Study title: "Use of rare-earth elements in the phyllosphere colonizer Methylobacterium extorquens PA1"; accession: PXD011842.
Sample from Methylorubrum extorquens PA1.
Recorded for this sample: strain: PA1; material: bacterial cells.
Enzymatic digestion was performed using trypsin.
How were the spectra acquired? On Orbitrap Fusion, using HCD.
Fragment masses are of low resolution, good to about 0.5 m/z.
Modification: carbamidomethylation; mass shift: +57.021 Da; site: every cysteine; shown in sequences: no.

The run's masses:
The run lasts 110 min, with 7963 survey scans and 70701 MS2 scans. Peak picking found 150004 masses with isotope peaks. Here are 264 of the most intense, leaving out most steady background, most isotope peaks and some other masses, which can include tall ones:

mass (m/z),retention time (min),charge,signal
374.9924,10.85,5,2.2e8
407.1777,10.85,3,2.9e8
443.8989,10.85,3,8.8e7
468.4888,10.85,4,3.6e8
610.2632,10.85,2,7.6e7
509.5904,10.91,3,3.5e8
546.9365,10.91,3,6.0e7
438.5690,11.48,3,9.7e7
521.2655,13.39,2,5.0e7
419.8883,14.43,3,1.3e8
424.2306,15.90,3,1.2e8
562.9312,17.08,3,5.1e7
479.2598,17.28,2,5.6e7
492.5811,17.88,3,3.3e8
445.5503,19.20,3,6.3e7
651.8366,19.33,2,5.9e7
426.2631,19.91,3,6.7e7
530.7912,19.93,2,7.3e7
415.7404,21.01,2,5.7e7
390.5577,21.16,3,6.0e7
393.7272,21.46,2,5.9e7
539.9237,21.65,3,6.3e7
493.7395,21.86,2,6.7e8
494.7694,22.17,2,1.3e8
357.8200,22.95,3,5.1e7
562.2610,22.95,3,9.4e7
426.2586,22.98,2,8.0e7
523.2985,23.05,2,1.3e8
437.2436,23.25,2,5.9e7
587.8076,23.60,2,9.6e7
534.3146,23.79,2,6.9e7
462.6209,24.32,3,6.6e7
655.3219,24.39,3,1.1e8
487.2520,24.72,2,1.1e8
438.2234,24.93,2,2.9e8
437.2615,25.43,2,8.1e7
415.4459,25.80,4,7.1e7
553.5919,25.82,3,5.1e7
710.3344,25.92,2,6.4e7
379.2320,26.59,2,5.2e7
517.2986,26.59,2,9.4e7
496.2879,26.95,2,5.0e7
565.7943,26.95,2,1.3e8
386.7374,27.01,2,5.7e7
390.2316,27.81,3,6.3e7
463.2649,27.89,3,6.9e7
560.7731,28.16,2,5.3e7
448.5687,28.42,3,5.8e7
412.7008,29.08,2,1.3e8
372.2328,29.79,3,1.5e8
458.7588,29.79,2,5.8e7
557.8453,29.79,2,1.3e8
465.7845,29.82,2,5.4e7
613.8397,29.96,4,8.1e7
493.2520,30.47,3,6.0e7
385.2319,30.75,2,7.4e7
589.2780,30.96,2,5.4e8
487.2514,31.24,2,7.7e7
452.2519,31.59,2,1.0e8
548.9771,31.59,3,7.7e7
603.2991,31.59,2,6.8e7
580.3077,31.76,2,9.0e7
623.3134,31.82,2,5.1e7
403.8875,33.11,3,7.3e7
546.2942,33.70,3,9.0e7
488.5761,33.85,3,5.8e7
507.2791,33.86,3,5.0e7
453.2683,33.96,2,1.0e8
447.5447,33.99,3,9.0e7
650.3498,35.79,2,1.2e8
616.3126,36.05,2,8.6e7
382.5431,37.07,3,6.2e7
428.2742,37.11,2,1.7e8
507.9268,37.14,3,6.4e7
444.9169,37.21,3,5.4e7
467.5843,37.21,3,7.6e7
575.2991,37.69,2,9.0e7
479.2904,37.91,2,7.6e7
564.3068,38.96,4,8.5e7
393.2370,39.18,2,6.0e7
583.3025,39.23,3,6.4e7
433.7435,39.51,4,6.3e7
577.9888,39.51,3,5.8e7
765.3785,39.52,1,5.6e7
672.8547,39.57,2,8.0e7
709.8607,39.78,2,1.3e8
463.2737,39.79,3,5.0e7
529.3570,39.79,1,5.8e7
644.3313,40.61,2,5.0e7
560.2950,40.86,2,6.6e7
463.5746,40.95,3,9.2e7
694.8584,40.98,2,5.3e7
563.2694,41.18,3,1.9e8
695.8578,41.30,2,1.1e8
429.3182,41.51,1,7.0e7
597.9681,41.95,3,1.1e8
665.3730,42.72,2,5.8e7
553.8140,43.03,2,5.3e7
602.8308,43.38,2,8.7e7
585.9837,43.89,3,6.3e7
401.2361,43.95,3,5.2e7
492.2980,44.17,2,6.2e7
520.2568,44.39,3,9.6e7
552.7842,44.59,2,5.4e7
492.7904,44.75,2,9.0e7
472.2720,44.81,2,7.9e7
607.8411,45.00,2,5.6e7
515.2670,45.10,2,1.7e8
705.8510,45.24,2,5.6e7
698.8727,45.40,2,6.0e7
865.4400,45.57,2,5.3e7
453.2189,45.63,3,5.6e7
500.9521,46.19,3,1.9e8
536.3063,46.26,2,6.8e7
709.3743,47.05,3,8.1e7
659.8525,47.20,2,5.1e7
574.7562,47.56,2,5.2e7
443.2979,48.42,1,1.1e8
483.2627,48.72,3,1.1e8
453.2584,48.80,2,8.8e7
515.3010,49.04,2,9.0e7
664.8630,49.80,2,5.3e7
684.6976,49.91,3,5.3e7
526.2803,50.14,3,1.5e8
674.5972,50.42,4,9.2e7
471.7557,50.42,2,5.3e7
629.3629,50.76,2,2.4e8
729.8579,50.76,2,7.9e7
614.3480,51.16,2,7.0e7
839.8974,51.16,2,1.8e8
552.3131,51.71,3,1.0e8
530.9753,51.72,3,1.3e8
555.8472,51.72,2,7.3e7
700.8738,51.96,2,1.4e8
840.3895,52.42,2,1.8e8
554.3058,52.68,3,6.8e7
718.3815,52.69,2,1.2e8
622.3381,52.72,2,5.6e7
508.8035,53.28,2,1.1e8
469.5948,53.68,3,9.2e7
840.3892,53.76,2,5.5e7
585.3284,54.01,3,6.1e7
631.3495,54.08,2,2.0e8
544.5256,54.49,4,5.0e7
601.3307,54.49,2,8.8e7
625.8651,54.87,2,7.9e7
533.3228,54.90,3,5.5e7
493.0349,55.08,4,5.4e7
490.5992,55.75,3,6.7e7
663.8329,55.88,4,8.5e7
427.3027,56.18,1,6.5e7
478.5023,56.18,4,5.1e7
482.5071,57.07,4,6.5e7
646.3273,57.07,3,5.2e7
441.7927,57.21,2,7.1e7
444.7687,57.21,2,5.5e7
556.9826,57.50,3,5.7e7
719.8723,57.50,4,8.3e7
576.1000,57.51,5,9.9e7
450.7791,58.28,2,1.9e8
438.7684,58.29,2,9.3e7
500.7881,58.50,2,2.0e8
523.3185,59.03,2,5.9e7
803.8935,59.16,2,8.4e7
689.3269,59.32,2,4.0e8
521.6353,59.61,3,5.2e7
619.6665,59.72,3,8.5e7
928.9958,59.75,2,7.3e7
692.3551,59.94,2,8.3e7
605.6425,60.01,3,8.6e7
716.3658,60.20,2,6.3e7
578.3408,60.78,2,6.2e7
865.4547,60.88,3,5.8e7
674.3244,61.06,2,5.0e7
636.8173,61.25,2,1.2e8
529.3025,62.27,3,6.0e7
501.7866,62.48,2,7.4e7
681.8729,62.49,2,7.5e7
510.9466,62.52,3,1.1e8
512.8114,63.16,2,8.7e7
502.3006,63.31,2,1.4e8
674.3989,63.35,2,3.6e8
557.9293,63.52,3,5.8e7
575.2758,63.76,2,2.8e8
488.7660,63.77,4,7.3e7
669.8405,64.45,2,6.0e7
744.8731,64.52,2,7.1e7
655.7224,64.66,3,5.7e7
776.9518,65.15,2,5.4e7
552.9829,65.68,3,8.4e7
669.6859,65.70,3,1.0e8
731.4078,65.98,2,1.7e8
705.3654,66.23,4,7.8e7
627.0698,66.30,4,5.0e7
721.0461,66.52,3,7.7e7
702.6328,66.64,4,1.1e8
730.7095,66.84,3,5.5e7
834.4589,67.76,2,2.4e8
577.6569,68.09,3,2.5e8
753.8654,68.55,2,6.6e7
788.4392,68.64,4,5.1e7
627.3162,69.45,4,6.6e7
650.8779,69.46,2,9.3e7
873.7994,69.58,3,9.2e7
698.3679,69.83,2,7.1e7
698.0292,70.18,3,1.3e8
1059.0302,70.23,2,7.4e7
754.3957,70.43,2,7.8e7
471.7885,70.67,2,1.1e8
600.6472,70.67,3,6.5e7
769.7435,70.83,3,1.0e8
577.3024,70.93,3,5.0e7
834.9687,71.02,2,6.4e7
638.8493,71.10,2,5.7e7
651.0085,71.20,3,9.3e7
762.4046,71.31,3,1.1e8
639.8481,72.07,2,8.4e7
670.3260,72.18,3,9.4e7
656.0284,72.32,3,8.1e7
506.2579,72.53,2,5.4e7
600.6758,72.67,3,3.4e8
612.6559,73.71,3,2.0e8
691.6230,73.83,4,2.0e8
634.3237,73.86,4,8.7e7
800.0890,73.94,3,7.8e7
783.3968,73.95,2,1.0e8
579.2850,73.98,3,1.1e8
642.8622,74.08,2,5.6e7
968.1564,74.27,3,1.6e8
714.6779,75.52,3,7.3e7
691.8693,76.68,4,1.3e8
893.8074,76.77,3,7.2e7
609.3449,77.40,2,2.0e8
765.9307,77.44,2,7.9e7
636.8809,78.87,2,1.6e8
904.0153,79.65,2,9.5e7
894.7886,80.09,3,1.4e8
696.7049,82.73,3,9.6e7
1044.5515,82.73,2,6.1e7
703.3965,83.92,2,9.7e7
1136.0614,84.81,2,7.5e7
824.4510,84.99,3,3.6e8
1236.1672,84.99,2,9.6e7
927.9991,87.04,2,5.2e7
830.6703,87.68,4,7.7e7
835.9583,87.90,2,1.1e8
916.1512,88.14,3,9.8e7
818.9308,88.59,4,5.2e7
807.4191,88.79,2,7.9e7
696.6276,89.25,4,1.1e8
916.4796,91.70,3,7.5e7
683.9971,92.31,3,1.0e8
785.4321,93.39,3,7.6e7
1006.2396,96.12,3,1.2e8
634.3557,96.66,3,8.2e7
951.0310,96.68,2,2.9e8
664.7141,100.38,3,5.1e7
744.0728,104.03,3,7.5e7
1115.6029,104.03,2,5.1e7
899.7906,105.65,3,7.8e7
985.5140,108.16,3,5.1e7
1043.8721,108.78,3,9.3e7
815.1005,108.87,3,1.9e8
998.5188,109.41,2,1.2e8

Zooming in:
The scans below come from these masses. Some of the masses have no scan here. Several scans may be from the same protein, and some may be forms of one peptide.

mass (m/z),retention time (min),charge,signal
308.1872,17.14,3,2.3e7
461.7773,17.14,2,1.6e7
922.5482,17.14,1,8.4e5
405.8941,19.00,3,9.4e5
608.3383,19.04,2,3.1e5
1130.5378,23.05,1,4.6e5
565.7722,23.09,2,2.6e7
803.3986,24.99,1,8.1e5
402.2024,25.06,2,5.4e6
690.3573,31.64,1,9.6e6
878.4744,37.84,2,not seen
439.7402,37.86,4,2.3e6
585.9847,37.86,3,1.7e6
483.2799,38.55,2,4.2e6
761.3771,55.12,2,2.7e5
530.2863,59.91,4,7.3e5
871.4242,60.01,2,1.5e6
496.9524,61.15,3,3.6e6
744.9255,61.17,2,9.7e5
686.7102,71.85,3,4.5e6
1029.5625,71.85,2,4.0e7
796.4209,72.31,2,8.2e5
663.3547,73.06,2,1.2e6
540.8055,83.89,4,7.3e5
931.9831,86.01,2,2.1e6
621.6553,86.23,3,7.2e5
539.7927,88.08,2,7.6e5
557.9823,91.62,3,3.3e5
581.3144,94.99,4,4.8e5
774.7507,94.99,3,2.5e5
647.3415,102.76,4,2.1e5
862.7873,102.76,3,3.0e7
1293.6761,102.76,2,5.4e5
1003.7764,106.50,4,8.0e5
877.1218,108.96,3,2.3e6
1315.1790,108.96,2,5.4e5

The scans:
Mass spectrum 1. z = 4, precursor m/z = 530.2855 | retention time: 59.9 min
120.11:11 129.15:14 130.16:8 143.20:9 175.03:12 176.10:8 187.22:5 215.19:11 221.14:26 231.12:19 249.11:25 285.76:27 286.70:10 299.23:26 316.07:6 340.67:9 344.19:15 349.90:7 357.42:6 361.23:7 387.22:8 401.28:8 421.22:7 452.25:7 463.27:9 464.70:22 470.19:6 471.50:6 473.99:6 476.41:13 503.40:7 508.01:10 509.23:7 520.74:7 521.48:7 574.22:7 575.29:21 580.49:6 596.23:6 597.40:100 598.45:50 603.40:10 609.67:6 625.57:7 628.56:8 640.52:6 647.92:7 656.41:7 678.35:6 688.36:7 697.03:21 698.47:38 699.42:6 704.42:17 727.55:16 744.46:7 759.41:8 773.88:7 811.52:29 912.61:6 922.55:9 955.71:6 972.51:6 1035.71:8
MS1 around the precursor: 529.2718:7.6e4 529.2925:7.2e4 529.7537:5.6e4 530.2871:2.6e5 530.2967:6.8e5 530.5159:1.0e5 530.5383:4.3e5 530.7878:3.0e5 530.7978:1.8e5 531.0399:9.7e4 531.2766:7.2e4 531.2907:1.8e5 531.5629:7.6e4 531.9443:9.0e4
Ranking:
1) AAREGLEPMKLYAIDEAIK (secure, 99%)
Source protein: Large ribosomal subunit protein uL1 (rplA, A9W8M1, Methylorubrum extorquens)
Labelled peaks:
575.29  y_5
688.36  y_6
759.41  y_7
922.55  y_8
1035.71  y_9
647.92  y_11^2+
464.70  y_12^3+
508.01  y_13^3+
143.20  b_2
299.23  b_3
727.55  b_7
955.71  b_9
129.15  y_1-H2O

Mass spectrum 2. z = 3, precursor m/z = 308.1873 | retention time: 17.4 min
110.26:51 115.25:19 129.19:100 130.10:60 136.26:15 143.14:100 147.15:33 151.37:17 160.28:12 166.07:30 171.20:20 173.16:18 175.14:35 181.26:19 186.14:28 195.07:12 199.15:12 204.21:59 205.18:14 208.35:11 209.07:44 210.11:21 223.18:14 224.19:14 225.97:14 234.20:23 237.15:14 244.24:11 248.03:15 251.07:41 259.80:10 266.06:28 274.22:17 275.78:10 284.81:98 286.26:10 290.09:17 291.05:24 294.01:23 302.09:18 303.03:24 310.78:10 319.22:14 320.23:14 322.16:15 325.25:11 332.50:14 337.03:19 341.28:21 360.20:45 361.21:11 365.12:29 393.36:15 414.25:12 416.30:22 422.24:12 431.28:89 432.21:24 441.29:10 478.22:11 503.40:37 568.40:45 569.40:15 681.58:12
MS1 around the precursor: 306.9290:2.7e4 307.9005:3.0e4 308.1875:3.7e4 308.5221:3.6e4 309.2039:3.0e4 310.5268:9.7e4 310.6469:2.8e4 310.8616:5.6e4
Ranking:
1) AGIIHAGVGK (secure, 99%)
Source protein: Large ribosomal subunit protein uL1 (rplA, A9W8M1, Methylorubrum extorquens)
Labelled peaks:
147.15  y_1
204.21  y_2
431.28  y_5
568.40  y_6
341.28  y_7^2+
129.19  b_2
310.78  b_7^2+
224.19  b_3-H2O
284.81  y_6^2+ or y_9^3+
360.20  y_4 or b_8^2+
110.26  imm. H
432.21  y_5 M+1
569.40  y_6 M+1

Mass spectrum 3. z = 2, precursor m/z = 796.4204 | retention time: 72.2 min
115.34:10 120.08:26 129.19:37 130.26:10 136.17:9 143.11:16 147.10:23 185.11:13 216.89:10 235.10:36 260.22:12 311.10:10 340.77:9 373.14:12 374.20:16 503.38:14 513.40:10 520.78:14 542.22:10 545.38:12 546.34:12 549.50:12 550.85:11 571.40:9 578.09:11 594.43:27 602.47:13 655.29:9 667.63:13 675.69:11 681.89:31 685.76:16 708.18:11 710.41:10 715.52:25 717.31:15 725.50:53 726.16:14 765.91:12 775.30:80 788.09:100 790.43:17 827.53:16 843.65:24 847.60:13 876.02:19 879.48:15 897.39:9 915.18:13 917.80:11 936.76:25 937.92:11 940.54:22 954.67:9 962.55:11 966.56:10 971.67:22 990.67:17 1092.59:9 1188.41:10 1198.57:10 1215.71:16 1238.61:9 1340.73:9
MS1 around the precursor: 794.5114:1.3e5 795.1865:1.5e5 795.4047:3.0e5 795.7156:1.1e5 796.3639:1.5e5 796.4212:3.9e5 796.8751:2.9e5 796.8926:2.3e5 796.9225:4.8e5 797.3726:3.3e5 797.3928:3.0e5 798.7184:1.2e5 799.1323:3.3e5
Ranking:
1) (+43.01)-VSFDEQKLVENIK (probable, 90%)
Source protein: Large ribosomal subunit protein uL1 (rplA, A9W8M1, Methylorubrum extorquens)
Labelled peaks:
147.10  y_1
260.22  y_2
374.20  y_3
503.38  y_4
602.47  y_5
715.52  y_6
843.65  y_7
971.67  y_8
550.85  y_9^2+
1215.71  y_10
681.89  y_11^2+
725.50  y_12^2+
143.11  b_1
990.67  b_8
545.38  b_9^2+
129.19  y_1-H2O
954.67  y_8-NH3
962.55  a_8
120.08  imm. F

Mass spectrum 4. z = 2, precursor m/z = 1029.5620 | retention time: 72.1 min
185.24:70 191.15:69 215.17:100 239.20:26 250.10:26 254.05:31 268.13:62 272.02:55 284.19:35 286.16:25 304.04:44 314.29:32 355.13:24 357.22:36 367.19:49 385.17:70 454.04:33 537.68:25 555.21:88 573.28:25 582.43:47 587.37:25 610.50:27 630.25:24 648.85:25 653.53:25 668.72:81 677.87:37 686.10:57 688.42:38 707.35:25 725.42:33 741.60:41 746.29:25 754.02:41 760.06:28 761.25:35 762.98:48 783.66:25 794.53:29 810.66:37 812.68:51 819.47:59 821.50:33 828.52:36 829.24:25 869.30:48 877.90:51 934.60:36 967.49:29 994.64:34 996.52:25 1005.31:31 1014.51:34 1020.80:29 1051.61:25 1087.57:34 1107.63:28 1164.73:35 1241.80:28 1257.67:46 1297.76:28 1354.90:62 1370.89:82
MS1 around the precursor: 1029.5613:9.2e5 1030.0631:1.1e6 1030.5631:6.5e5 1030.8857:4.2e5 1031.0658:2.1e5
Ranking:
1) IAVTSTMGPGVKVEPSTVLTA (secure, 99%)
Source protein: Large ribosomal subunit protein uL1 (rplA, A9W8M1, Methylorubrum extorquens)
Labelled peaks:
191.15  y_2
304.04  y_3
688.42  y_7
1297.76  y_13
1354.90  y_14
677.87  y_14^2+
185.24  b_2
284.19  b_3
385.17  b_4
573.28  b_6
761.25  b_8
1014.51  b_11
1241.80  b_13
1370.89  b_14
286.16  y_3-H2O
367.19  b_4-H2O
996.52  b_11-H2O
1020.80  prec-H2O^2+

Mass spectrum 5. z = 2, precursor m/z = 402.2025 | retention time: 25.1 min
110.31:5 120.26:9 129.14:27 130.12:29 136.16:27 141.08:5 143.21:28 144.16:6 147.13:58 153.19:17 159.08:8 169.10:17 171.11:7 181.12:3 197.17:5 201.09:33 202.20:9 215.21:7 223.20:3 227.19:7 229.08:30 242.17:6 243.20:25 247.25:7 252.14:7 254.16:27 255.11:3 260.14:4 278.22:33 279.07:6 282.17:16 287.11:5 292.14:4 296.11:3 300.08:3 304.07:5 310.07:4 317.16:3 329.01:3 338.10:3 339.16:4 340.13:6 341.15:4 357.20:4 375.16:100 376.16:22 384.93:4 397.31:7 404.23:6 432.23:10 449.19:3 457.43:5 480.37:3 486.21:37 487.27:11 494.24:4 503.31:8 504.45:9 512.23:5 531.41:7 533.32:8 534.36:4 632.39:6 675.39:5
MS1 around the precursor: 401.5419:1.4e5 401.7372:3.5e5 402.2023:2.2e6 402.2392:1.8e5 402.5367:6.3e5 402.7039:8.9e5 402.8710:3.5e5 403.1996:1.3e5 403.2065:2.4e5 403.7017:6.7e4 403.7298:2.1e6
Ranking:
1) EGLEPMK (probable, 95%)
Source protein: Large ribosomal subunit protein uL1 (rplA, A9W8M1, Methylorubrum extorquens)
Labelled peaks:
147.13  y_1
278.22  y_2
375.16  y_3
504.45  y_4
129.14  y_1-H2O
130.12  y_1-NH3
260.14  y_2-H2O
357.20  y_3-H2O
169.10  b_2-H2O
282.17  b_3-H2O
159.08  a_2
376.16  y_3 M+1

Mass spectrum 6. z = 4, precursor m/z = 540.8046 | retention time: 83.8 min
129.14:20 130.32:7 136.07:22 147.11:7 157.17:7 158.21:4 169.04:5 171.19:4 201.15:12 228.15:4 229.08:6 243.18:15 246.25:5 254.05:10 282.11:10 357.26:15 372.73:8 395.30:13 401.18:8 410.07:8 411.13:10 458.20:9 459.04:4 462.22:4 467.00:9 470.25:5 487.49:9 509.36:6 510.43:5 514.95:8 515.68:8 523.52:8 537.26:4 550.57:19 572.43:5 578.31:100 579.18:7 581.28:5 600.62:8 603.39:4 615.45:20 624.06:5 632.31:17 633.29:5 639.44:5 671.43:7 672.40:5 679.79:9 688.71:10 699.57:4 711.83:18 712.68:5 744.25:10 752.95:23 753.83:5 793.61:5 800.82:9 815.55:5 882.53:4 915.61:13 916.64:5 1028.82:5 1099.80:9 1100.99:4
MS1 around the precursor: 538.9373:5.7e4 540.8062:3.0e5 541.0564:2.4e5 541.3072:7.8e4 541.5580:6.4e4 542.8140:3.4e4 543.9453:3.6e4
Ranking:
1) EGLEPMKLYAIDEAIKLVK (secure, 99%)
Source protein: Large ribosomal subunit protein uL1 (rplA, A9W8M1, Methylorubrum extorquens)
Labelled peaks:
147.11  y_1
246.25  y_2
487.49  y_4
600.62  y_5
800.82  y_7
915.61  y_8
1028.82  y_9
514.95  y_9^2+
1099.80  y_10
550.57  y_10^2+
632.31  y_11^2+
688.71  y_12^2+
752.95  y_13^2+
578.31  y_15^3+
129.14  y_1-H2O
282.11  b_3-H2O
136.07  imm. Y
916.64  y_8 M+1
1100.99  y_10 M+1

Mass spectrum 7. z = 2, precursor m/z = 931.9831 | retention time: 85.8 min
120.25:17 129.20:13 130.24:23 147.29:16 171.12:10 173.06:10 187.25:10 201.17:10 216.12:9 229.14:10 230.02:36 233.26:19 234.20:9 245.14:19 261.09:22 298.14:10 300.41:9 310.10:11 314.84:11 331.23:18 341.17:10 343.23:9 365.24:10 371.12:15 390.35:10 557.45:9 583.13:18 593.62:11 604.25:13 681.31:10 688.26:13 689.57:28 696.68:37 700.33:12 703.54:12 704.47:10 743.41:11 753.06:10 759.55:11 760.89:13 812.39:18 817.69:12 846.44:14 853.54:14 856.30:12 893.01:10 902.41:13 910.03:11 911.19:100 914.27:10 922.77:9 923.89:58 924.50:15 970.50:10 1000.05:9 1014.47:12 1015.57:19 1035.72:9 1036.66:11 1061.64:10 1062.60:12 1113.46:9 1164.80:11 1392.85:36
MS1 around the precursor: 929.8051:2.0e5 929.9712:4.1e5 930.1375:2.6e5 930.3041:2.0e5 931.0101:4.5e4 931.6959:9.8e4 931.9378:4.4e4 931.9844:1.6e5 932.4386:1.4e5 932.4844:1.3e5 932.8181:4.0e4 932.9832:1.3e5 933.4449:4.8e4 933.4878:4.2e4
Relative to scan 1, this peptide measures about 255.16 Da lighter. Recurring here: that scan's y_6, y_7 and y_9. Shifted by that mass: scan 1's b_9 to 700.33 (b_6 here).
Ranking:
1) (+43.01)-EGLEPMKLYAIDEAIK (probable, 90%)
Source protein: Large ribosomal subunit protein uL1 (rplA, A9W8M1, Methylorubrum extorquens)
Labelled peaks:
147.29  y_1
331.23  y_3
688.26  y_6
759.55  y_7
1035.72  y_9
696.68  y_12^2+
760.89  y_13^2+
817.69  y_14^2+
173.06  b_1
230.02  b_2
343.23  b_3
700.33  b_6
924.50  b_8-NH3
923.89  prec-NH3^2+

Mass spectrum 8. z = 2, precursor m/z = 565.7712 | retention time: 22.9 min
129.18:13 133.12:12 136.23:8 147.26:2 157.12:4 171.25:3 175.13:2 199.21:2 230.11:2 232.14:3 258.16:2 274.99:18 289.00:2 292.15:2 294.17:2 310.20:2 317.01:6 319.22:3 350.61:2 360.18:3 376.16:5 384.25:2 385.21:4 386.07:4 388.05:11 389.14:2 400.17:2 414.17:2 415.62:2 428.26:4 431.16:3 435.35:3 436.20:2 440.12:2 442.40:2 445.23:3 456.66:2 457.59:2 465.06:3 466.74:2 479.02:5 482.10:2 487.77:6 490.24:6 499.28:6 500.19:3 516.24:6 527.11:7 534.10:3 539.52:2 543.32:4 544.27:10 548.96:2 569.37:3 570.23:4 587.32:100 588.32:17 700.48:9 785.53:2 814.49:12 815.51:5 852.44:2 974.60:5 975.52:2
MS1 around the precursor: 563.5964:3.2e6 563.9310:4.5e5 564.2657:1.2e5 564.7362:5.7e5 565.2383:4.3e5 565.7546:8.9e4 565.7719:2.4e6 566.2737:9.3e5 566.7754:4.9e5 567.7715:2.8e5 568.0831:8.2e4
Ranking:
1) GVCNLPNGSGR (secure, 99%)
Source protein: Large ribosomal subunit protein uL1 (rplA, A9W8M1, Methylorubrum extorquens)
Labelled peaks:
175.13  y_1
232.14  y_2
319.22  y_3
376.16  y_4
490.24  y_5
587.32  y_6
700.48  y_7
814.49  y_8
974.60  y_9
487.77  y_9^2+
317.01  b_3
431.16  b_4
544.27  b_5
569.37  y_6-H2O
570.23  y_6-NH3
414.17  b_4-NH3
129.18  a_2
516.24  a_5
588.32  y_6 M+1
815.51  y_8 M+1
975.52  y_9 M+1

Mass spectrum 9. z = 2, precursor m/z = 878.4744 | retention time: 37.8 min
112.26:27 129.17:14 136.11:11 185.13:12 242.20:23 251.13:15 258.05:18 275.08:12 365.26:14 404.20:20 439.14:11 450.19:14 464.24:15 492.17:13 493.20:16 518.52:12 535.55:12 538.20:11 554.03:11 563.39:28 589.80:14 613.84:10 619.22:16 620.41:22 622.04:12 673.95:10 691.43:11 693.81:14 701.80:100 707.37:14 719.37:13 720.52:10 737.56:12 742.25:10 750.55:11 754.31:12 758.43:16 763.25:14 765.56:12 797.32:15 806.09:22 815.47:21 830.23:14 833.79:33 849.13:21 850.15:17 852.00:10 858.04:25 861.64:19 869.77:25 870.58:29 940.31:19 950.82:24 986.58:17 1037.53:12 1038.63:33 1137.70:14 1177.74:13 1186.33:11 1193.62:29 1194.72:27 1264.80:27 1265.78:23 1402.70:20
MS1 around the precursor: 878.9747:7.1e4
Ranking:
1) AGIIHAGVGKVSFDEQK (secure, 99%)
Source protein: Large ribosomal subunit protein uL1 (rplA, A9W8M1, Methylorubrum extorquens)
Labelled peaks:
275.08  y_2
404.20  y_3
1037.53  y_9
1193.62  y_11
1264.80  y_12
701.80  y_13^2+
242.20  b_3
563.39  b_6
620.41  b_7
719.37  b_8
986.58  b_11-NH3
691.43  a_8
129.17  b_2 or y_1-H2O
869.77  prec-H2O^2+
1194.72  y_11 M+1
1265.78  y_12 M+1

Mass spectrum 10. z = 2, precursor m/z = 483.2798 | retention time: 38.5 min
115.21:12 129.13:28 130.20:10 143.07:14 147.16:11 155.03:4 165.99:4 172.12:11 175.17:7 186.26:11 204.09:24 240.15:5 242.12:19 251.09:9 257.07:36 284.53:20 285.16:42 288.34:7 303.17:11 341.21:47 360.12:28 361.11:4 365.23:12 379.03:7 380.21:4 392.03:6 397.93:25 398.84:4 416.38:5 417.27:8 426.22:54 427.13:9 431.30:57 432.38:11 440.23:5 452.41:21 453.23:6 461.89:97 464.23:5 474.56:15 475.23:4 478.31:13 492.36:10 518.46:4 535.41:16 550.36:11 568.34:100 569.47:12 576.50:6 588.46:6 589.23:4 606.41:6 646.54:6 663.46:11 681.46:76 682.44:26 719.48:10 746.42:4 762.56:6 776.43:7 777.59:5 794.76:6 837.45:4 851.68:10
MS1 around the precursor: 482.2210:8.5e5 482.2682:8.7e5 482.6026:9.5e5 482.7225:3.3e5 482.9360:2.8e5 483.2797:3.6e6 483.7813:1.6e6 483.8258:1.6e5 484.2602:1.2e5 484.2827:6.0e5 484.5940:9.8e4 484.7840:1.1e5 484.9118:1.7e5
Against scan 2, this peptide measures about 43.00 Da heavier. Shared peaks include that scan's y_1, y_2, y_5, y_6 and y_7^2+. Moved by the same mass: scan 2's b_2 to 172.12.
Ranking:
1) (+43.01)-AGIIHAGVGK (probable, 90%)
Source protein: Large ribosomal subunit protein uL1 (rplA, A9W8M1, Methylorubrum extorquens)
Labelled peaks:
147.16  y_1
204.09  y_2
303.17  y_3
360.12  y_4
431.30  y_5
568.34  y_6
681.46  y_7
341.21  y_7^2+
397.93  y_8^2+
426.22  y_9^2+
115.21  b_1
172.12  b_2
285.16  b_3
535.41  b_5
606.41  b_6
663.46  b_7
762.56  b_8
129.13  y_1-H2O
550.36  y_6-H2O
155.03  b_2-NH3
588.46  b_6-H2O
257.07  a_3
474.56  prec-H2O^2+
361.11  y_4 M+1
432.38  y_5 M+1
569.47  y_6 M+1
682.44  y_7 M+1

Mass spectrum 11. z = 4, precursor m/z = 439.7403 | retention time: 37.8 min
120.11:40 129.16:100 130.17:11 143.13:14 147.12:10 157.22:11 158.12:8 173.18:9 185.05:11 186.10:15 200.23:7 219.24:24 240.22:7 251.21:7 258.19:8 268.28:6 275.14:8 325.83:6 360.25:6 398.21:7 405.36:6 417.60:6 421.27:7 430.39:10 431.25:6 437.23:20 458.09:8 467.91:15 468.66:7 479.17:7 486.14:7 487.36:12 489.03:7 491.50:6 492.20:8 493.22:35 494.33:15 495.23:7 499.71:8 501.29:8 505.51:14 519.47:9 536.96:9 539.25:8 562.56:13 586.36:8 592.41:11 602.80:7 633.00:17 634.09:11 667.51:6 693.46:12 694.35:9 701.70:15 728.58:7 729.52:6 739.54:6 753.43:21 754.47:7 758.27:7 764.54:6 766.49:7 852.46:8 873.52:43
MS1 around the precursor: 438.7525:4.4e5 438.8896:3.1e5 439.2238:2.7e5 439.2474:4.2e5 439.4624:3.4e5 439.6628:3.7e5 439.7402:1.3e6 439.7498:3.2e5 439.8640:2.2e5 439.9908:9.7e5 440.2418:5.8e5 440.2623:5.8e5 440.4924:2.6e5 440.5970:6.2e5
Ranking:
1) AGIIHAGVGKVSFDEQK (secure, 99%)
Source protein: Large ribosomal subunit protein uL1 (rplA, A9W8M1, Methylorubrum extorquens)
Labelled peaks:
147.12  y_1
275.14  y_2
753.43  y_6
852.46  y_7
633.00  y_12^2+
701.70  y_13^2+
562.56  y_16^3+
129.16  b_2
360.25  b_8^2+
258.19  y_2-NH3
501.29  y_4-H2O
536.96  b_12-H2O^2+
592.41  a_7
519.47  y_9^2+ or y_4
120.11  imm. F
754.47  y_6 M+1

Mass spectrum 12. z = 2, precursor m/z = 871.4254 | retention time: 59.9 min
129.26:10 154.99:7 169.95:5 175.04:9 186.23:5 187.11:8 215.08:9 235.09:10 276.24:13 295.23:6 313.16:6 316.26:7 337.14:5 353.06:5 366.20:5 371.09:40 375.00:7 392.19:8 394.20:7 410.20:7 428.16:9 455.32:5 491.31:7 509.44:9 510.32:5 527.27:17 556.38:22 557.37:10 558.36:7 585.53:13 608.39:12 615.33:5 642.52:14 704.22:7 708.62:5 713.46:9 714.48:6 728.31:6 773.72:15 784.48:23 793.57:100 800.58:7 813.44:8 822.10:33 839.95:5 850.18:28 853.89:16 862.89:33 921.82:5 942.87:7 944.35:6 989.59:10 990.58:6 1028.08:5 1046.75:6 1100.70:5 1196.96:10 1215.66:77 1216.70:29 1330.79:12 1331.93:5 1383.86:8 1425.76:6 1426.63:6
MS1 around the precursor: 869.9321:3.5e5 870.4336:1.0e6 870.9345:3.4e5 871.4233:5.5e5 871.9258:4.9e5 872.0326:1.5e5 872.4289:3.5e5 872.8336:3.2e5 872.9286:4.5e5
Ranking:
1) VGPGTDPESEMGPLVTR (secure, 99%)
Source protein: methylmalonate-semialdehyde dehydrogenase (CoA acylating) (Mchl_1444, B7KRV9, Methylorubrum extorquens)
Labelled peaks:
175.04  y_1
276.24  y_2
585.53  y_5
642.52  y_6
773.72  y_7
989.59  y_9
1215.66  y_11
608.39  y_11^2+
1330.79  y_12
793.57  y_15^2+
822.10  y_16^2+
527.27  b_6
784.48  y_15-H2O^2+
394.20  b_5-H2O
509.44  b_6-H2O
129.26  a_2
862.89  prec-H2O^2+
990.58  y_9 M+1
1216.70  y_11 M+1
1331.93  y_12 M+1

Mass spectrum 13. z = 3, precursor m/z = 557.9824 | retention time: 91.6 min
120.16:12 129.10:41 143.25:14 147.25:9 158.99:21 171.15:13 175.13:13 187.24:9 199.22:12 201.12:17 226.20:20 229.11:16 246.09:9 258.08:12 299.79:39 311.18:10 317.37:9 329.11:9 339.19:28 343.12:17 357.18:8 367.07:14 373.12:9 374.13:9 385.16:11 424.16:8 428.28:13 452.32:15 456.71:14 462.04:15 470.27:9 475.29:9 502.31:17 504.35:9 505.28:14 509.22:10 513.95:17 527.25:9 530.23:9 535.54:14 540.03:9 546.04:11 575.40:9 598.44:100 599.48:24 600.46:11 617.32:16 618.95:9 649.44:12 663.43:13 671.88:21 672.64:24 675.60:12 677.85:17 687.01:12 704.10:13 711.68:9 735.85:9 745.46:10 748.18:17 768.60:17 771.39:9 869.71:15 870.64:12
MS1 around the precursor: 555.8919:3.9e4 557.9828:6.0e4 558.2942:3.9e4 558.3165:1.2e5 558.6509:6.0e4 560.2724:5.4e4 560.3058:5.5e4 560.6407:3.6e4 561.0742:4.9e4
Ranking:
1) GAEVVEFATGIPQLLK (secure, 99%)
Source protein: methylmalonate-semialdehyde dehydrogenase (CoA acylating) (Mchl_1444, B7KRV9, Methylorubrum extorquens)
Labelled peaks:
147.25  y_1
598.44  y_5
299.79  y_5^2+
711.68  y_6
768.60  y_7
869.71  y_8
129.10  b_2
258.08  b_3
357.18  b_4
120.16  imm. F
599.48  y_5 M+1

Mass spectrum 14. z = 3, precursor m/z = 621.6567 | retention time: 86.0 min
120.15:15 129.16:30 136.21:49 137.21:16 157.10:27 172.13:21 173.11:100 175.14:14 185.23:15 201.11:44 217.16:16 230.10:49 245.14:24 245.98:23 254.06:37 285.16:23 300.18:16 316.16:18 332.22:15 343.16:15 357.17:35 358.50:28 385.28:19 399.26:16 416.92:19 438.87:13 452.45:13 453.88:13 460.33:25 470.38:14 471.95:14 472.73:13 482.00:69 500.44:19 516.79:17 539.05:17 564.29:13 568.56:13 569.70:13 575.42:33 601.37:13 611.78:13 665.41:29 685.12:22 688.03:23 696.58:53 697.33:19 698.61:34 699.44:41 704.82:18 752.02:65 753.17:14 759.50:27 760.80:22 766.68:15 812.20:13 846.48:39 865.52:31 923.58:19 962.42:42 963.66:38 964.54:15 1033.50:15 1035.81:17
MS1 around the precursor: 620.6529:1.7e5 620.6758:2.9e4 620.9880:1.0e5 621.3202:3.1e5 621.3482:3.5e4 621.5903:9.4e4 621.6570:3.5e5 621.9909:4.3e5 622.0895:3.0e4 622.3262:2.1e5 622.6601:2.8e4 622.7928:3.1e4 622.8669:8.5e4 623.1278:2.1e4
The same neutral mass as scan 7, at another charge and at about the same time. Shared peaks include scan 7's b_1, b_2, b_3, y_7, y_12^2+ and y_13^2+.
Ranking:
1) (+43.01)-EGLEPMKLYAIDEAIK (probable, 90%)
Source protein: Large ribosomal subunit protein uL1 (rplA, A9W8M1, Methylorubrum extorquens)
Labelled peaks:
460.33  y_4
575.42  y_5
759.50  y_7
696.58  y_12^2+
760.80  y_13^2+
173.11  b_1
230.10  b_2
343.16  b_3
129.16  y_1-H2O
136.21  imm. Y

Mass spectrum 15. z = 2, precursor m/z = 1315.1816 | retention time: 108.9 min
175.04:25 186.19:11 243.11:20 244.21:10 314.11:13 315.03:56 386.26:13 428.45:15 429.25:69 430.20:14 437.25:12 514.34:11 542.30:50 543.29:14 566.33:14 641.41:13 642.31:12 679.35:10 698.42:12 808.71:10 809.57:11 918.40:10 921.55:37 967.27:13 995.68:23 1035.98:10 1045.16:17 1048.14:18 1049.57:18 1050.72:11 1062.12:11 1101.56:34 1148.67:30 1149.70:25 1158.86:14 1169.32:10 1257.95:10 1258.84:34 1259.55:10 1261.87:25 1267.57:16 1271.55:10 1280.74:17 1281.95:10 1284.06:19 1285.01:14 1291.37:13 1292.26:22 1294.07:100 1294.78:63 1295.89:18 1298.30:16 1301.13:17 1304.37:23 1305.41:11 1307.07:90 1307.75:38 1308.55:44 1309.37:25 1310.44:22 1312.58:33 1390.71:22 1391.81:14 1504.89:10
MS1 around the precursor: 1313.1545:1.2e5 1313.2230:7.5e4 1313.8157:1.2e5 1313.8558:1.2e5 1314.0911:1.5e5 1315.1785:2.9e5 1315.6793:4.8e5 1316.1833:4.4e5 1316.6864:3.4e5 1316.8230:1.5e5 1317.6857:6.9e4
Ranking:
1) (+43.01)-AAGADIVGAEDLLEIVQGGKIEFDR (probable, 90%)
Source protein: Large ribosomal subunit protein uL1 (rplA, A9W8M1, Methylorubrum extorquens)
Labelled peaks:
175.04  y_1
437.25  y_3
566.33  y_4
679.35  y_5
921.55  y_8
1049.57  y_9
1148.67  y_10
1261.87  y_11
1390.71  y_12
1101.56  y_20^2+
1158.86  y_21^2+
186.19  b_2
243.11  b_3
314.11  b_4
429.25  b_5
542.30  b_6
641.41  b_7
698.42  b_8
514.34  a_6
1307.07  prec-NH3^2+
430.20  b_5 M+1
543.29  b_6 M+1
1050.72  y_9 M+1
1149.70  y_10 M+1
1391.81  y_12 M+1

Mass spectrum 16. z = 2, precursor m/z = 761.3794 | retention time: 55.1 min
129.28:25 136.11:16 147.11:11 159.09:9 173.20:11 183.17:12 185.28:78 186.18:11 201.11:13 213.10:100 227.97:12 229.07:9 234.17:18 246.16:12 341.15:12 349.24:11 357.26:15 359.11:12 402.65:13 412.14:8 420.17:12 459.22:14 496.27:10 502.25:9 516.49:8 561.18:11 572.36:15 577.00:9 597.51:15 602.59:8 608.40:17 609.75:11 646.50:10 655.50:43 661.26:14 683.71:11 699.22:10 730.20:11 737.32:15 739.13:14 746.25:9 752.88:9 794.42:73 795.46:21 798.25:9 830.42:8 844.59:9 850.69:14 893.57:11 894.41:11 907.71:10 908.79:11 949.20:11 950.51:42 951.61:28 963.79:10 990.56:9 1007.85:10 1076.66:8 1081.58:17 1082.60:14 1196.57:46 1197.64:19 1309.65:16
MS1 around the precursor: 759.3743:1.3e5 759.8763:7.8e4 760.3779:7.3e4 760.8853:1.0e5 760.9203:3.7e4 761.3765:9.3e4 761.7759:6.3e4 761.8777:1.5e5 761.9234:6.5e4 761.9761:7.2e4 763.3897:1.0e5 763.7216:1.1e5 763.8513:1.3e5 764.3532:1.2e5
Ranking: unknown

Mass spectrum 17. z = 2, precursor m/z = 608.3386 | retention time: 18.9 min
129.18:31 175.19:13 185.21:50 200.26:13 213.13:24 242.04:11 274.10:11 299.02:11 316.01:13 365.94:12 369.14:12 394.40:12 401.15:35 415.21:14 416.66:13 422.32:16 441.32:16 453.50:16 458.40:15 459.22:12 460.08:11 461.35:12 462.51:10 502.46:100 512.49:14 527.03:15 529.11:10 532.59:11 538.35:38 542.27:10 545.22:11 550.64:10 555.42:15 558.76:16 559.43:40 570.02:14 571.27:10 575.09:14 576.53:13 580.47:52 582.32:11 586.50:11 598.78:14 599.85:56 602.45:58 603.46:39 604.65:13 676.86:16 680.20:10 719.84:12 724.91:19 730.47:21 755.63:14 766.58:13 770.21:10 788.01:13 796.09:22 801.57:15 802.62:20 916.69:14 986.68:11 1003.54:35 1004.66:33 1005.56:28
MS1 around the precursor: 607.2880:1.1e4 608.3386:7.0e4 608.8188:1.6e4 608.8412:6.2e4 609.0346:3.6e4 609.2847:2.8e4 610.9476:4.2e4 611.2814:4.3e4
Ranking:
1) VLSDAKGEIQR (secure, 99%)
Source protein: methylmalonate-semialdehyde dehydrogenase (CoA acylating) (Mchl_1444, B7KRV9, Methylorubrum extorquens)
Labelled peaks:
175.19  y_1
545.22  y_4
602.45  y_5
730.47  y_6
365.94  y_6^2+
801.57  y_7
916.69  y_8
1003.54  y_9
502.46  y_9^2+
213.13  b_2
415.21  b_4
185.21  a_2
401.15  y_7^2+ or b_8^2+

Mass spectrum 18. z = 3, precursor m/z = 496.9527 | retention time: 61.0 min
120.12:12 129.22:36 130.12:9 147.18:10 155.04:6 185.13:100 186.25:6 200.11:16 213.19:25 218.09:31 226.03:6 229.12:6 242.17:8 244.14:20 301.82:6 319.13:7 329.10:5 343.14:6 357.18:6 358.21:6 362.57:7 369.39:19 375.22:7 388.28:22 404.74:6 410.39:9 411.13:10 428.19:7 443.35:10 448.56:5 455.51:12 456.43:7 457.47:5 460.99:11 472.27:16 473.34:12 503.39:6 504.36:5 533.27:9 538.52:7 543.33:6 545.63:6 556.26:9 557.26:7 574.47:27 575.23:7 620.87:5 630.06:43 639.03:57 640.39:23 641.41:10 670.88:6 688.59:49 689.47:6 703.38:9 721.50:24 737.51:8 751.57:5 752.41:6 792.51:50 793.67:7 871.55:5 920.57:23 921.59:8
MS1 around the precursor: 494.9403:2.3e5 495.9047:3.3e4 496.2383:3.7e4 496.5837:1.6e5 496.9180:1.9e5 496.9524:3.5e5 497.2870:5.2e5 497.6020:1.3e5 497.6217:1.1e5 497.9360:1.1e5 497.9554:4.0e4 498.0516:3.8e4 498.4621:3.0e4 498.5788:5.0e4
Ranking:
1) LVENIKAFADAVAK (secure, 99%)
Source protein: Large ribosomal subunit protein uL1 (rplA, A9W8M1, Methylorubrum extorquens)
Labelled peaks:
147.18  y_1
218.09  y_2
388.28  y_4
503.39  y_5
721.50  y_7
792.51  y_8
920.57  y_9
460.99  y_9^2+
639.03  y_12^2+
688.59  y_13^2+
213.19  b_2
129.22  y_1-H2O
200.11  y_2-H2O
556.26  y_6-H2O
703.38  y_7-H2O
630.06  y_12-H2O^2+
185.13  a_2
574.47  y_6 or y_11^2+
120.12  imm. F
793.67  y_8 M+1
921.59  y_9 M+1

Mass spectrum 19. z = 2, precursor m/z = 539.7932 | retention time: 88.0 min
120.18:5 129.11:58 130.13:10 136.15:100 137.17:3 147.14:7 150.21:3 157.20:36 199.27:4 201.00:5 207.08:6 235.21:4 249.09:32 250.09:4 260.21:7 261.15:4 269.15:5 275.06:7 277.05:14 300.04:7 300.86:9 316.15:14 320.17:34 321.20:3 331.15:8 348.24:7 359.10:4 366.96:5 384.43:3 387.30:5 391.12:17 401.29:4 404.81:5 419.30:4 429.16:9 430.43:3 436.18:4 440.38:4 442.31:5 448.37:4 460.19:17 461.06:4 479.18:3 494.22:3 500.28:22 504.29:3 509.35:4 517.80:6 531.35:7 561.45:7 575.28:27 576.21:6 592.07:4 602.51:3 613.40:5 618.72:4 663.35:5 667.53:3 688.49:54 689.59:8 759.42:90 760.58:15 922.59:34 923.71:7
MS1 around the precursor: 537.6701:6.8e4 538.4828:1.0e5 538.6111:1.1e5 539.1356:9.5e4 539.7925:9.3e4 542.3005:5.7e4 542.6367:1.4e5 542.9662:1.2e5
Compared with scan 14, the neutral mass is about 784.38 Da lighter. Shared peaks include scan 14's y_4, y_5 and y_7.
Ranking:
1) (+43.01)-LYAIDEAIK (probable, 90%)
Source protein: Large ribosomal subunit protein uL1 (rplA, A9W8M1, Methylorubrum extorquens)
Labelled peaks:
147.14  y_1
260.21  y_2
331.15  y_3
460.19  y_4
575.28  y_5
688.49  y_6
759.42  y_7
922.59  y_8
157.20  b_1
320.17  b_2
391.12  b_3
504.29  b_4
442.31  y_4-H2O
129.11  a_1
136.15  imm. Y
461.06  y_4 M+1
576.21  y_5 M+1
689.59  y_6 M+1
760.58  y_7 M+1
923.71  y_8 M+1

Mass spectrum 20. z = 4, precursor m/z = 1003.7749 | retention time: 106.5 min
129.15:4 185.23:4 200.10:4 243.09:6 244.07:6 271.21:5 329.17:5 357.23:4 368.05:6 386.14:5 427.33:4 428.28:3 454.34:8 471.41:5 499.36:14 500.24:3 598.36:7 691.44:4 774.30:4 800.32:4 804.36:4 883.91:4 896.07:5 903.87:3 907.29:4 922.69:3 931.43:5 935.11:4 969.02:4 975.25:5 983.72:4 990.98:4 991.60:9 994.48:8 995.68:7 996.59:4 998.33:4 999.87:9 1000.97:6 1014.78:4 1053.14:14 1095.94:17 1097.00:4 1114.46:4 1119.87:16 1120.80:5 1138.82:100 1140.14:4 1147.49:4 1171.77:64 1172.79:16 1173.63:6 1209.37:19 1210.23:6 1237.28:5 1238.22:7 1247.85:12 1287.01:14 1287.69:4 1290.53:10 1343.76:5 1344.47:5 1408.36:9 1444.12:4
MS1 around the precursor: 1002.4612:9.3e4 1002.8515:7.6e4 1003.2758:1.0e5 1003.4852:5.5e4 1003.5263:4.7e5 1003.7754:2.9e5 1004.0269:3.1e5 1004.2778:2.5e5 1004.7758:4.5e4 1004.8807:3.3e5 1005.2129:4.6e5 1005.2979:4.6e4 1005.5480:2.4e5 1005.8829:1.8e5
Ranking:
1) AAGADIVGAEDLLEIVQGGKIEFDRCIATPDLMPLVGR at M+2 (favoured, 80%)
2) AAGADIVGAEDLLEIVQ(+0.98)GGKIEFDRCIATPDLMPLVGR at M+1 (outside chance, 10%)
Either deamidation, or the instrument picked a heavier isotope.
Source protein: Large ribosomal subunit protein uL1 (rplA, A9W8M1, Methylorubrum extorquens)
Labelled peaks (best match):
1237.28  y_22^2+
1287.01  y_23^2+
1095.94  y_29^3+
1171.77  y_32^3+
1209.37  y_33^3+
200.10  b_3
386.14  b_5
598.36  b_7
427.33  y_4-NH3
499.36  b_6 or y_9^2+

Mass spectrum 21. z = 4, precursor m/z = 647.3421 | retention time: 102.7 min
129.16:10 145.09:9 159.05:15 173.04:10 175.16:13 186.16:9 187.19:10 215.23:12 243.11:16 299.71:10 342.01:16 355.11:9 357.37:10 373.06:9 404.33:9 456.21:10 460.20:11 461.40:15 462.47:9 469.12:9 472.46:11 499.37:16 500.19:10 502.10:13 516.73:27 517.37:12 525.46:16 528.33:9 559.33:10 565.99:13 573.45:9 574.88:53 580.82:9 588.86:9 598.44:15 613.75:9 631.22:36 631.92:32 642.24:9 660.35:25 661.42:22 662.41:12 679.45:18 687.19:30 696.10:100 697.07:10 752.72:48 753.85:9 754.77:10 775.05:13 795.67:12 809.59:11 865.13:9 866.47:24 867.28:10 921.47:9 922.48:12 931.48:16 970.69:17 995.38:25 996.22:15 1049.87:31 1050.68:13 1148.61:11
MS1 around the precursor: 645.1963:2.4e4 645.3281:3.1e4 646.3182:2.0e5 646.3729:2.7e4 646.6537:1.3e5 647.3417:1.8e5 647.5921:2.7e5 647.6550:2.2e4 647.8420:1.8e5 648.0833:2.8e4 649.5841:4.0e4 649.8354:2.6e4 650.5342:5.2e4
Compared with scan 15, this peptide measures about 43.01 Da lighter. Shared peaks include that scan's y_1, y_5, y_8, y_9 and y_10. Shifted by that mass: scan 15's b_6 to 499.37, b_7 to 598.44.
Ranking:
1) AAGADIVGAEDLLEIVQGGKIEFDR (secure, 99%)
Source protein: Large ribosomal subunit protein uL1 (rplA, A9W8M1, Methylorubrum extorquens)
Labelled peaks:
175.16  y_1
679.45  y_5
404.33  y_6^2+
921.47  y_8
461.40  y_8^2+
1049.87  y_9
525.46  y_9^2+
1148.61  y_10
574.88  y_10^2+
696.10  y_12^2+
752.72  y_13^2+
866.47  y_15^2+
931.48  y_16^2+
995.38  y_18^2+
499.37  b_6
598.44  b_7
970.69  b_11
1050.68  y_9 M+1

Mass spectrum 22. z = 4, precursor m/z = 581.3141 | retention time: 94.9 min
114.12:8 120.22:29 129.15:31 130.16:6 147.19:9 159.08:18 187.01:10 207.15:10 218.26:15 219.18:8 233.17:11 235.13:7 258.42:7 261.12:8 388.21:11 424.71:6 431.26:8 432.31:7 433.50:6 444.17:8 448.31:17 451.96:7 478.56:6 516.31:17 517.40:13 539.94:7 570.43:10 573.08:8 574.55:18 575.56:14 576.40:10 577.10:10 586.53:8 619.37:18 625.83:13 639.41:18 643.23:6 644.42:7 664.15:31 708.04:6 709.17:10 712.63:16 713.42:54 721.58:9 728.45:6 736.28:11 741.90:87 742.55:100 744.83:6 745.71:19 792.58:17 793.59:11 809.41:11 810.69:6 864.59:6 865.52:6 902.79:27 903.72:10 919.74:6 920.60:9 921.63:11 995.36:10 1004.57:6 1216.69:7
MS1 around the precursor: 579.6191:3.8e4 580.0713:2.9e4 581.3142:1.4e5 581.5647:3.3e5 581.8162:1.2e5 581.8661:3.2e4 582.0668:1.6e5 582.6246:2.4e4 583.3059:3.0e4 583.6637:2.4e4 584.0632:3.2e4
Compared with scan 18, this peptide measures about 833.39 Da heavier. Shared peaks include scan 18's y_1, y_2, y_4, y_7, y_8 and y_9.
Ranking:
1) VSFDEQKLVENIKAFADAVAK (secure, 99%)
Source protein: Large ribosomal subunit protein uL1 (rplA, A9W8M1, Methylorubrum extorquens)
Labelled peaks:
147.19  y_1
218.26  y_2
388.21  y_4
721.58  y_7
792.58  y_8
920.60  y_9
809.41  y_15^2+
539.94  y_15^3+
625.83  y_17^3+
995.36  y_18^2+
664.15  y_18^3+
741.90  y_20^3+
187.01  b_2
129.15  y_1-H2O
431.26  b_4-H2O
159.08  a_2 or y_3^2+
574.55  y_6 or y_11^2+
577.10  prec-H2O^4+
120.22  imm. F
793.59  y_8 M+1

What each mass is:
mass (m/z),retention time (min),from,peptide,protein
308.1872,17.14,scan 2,AGIIHAGVGK,rplA
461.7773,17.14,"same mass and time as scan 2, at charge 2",AGIIHAGVGK,rplA
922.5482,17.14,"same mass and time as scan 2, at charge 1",AGIIHAGVGK,rplA
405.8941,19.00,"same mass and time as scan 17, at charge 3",VLSDAKGEIQR,methylmalonate-semialdehyde dehydrogenase (CoA acylating) (B7KRV9)
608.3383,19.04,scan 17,VLSDAKGEIQR,methylmalonate-semialdehyde dehydrogenase (CoA acylating) (B7KRV9)
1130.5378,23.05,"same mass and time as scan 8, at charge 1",GVCNLPNGSGR,rplA
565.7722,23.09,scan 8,GVCNLPNGSGR,rplA
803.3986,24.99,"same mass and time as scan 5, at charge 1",EGLEPMK,rplA
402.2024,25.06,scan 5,EGLEPMK,rplA
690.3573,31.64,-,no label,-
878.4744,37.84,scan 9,AGIIHAGVGKVSFDEQK,rplA
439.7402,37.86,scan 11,AGIIHAGVGKVSFDEQK,rplA
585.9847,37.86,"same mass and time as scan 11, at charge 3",AGIIHAGVGKVSFDEQK,rplA
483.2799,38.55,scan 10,(+43.01)-AGIIHAGVGK,rplA
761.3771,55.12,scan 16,no label,-
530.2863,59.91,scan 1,AAREGLEPMKLYAIDEAIK,rplA
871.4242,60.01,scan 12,VGPGTDPESEMGPLVTR,methylmalonate-semialdehyde dehydrogenase (CoA acylating) (B7KRV9)
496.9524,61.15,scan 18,LVENIKAFADAVAK,rplA
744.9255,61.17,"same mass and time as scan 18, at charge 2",LVENIKAFADAVAK,rplA
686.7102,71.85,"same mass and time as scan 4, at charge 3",IAVTSTMGPGVKVEPSTVLTA,rplA
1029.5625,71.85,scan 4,IAVTSTMGPGVKVEPSTVLTA,rplA
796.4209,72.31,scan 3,(+43.01)-VSFDEQKLVENIK,rplA
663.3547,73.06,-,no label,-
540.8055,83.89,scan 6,EGLEPMKLYAIDEAIKLVK,rplA
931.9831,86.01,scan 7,(+43.01)-EGLEPMKLYAIDEAIK,rplA
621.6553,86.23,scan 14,(+43.01)-EGLEPMKLYAIDEAIK,rplA
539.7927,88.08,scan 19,(+43.01)-LYAIDEAIK,rplA
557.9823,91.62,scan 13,GAEVVEFATGIPQLLK,methylmalonate-semialdehyde dehydrogenase (CoA acylating) (B7KRV9)
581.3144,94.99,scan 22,VSFDEQKLVENIKAFADAVAK,rplA
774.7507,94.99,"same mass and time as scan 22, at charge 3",VSFDEQKLVENIKAFADAVAK,rplA
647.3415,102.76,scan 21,AAGADIVGAEDLLEIVQGGKIEFDR,rplA
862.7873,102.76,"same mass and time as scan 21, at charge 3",AAGADIVGAEDLLEIVQGGKIEFDR,rplA
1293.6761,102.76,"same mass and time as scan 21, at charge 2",AAGADIVGAEDLLEIVQGGKIEFDR,rplA
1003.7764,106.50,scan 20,AAGADIVGAEDLLEIVQGGKIEFDRCIATPDLMPLVGR at M+2 (uncertain),rplA
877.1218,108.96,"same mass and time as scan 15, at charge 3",(+43.01)-AAGADIVGAEDLLEIVQGGKIEFDR,rplA
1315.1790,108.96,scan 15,(+43.01)-AAGADIVGAEDLLEIVQGGKIEFDR,rplA

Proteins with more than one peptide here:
- Scans 1, 2, 3, 4, 5, 6, 7, 8, 9, 10, 11, 14, 15, 18, 19, 20, 21 and 22: 14 peptides of Large ribosomal subunit protein uL1 (rplA, A9W8M1, Methylorubrum extorquens). These scans cover residues 10-31, 61-71, 89-126, 168-198 and 212-232 of its 232 residues.
- Scans 12, 13 and 17: 3 peptides of methylmalonate-semialdehyde dehydrogenase (CoA acylating) (Mchl_1444, B7KRV9, Methylorubrum extorquens). These scans cover residues 95-121 and 312-328 of its 499 residues.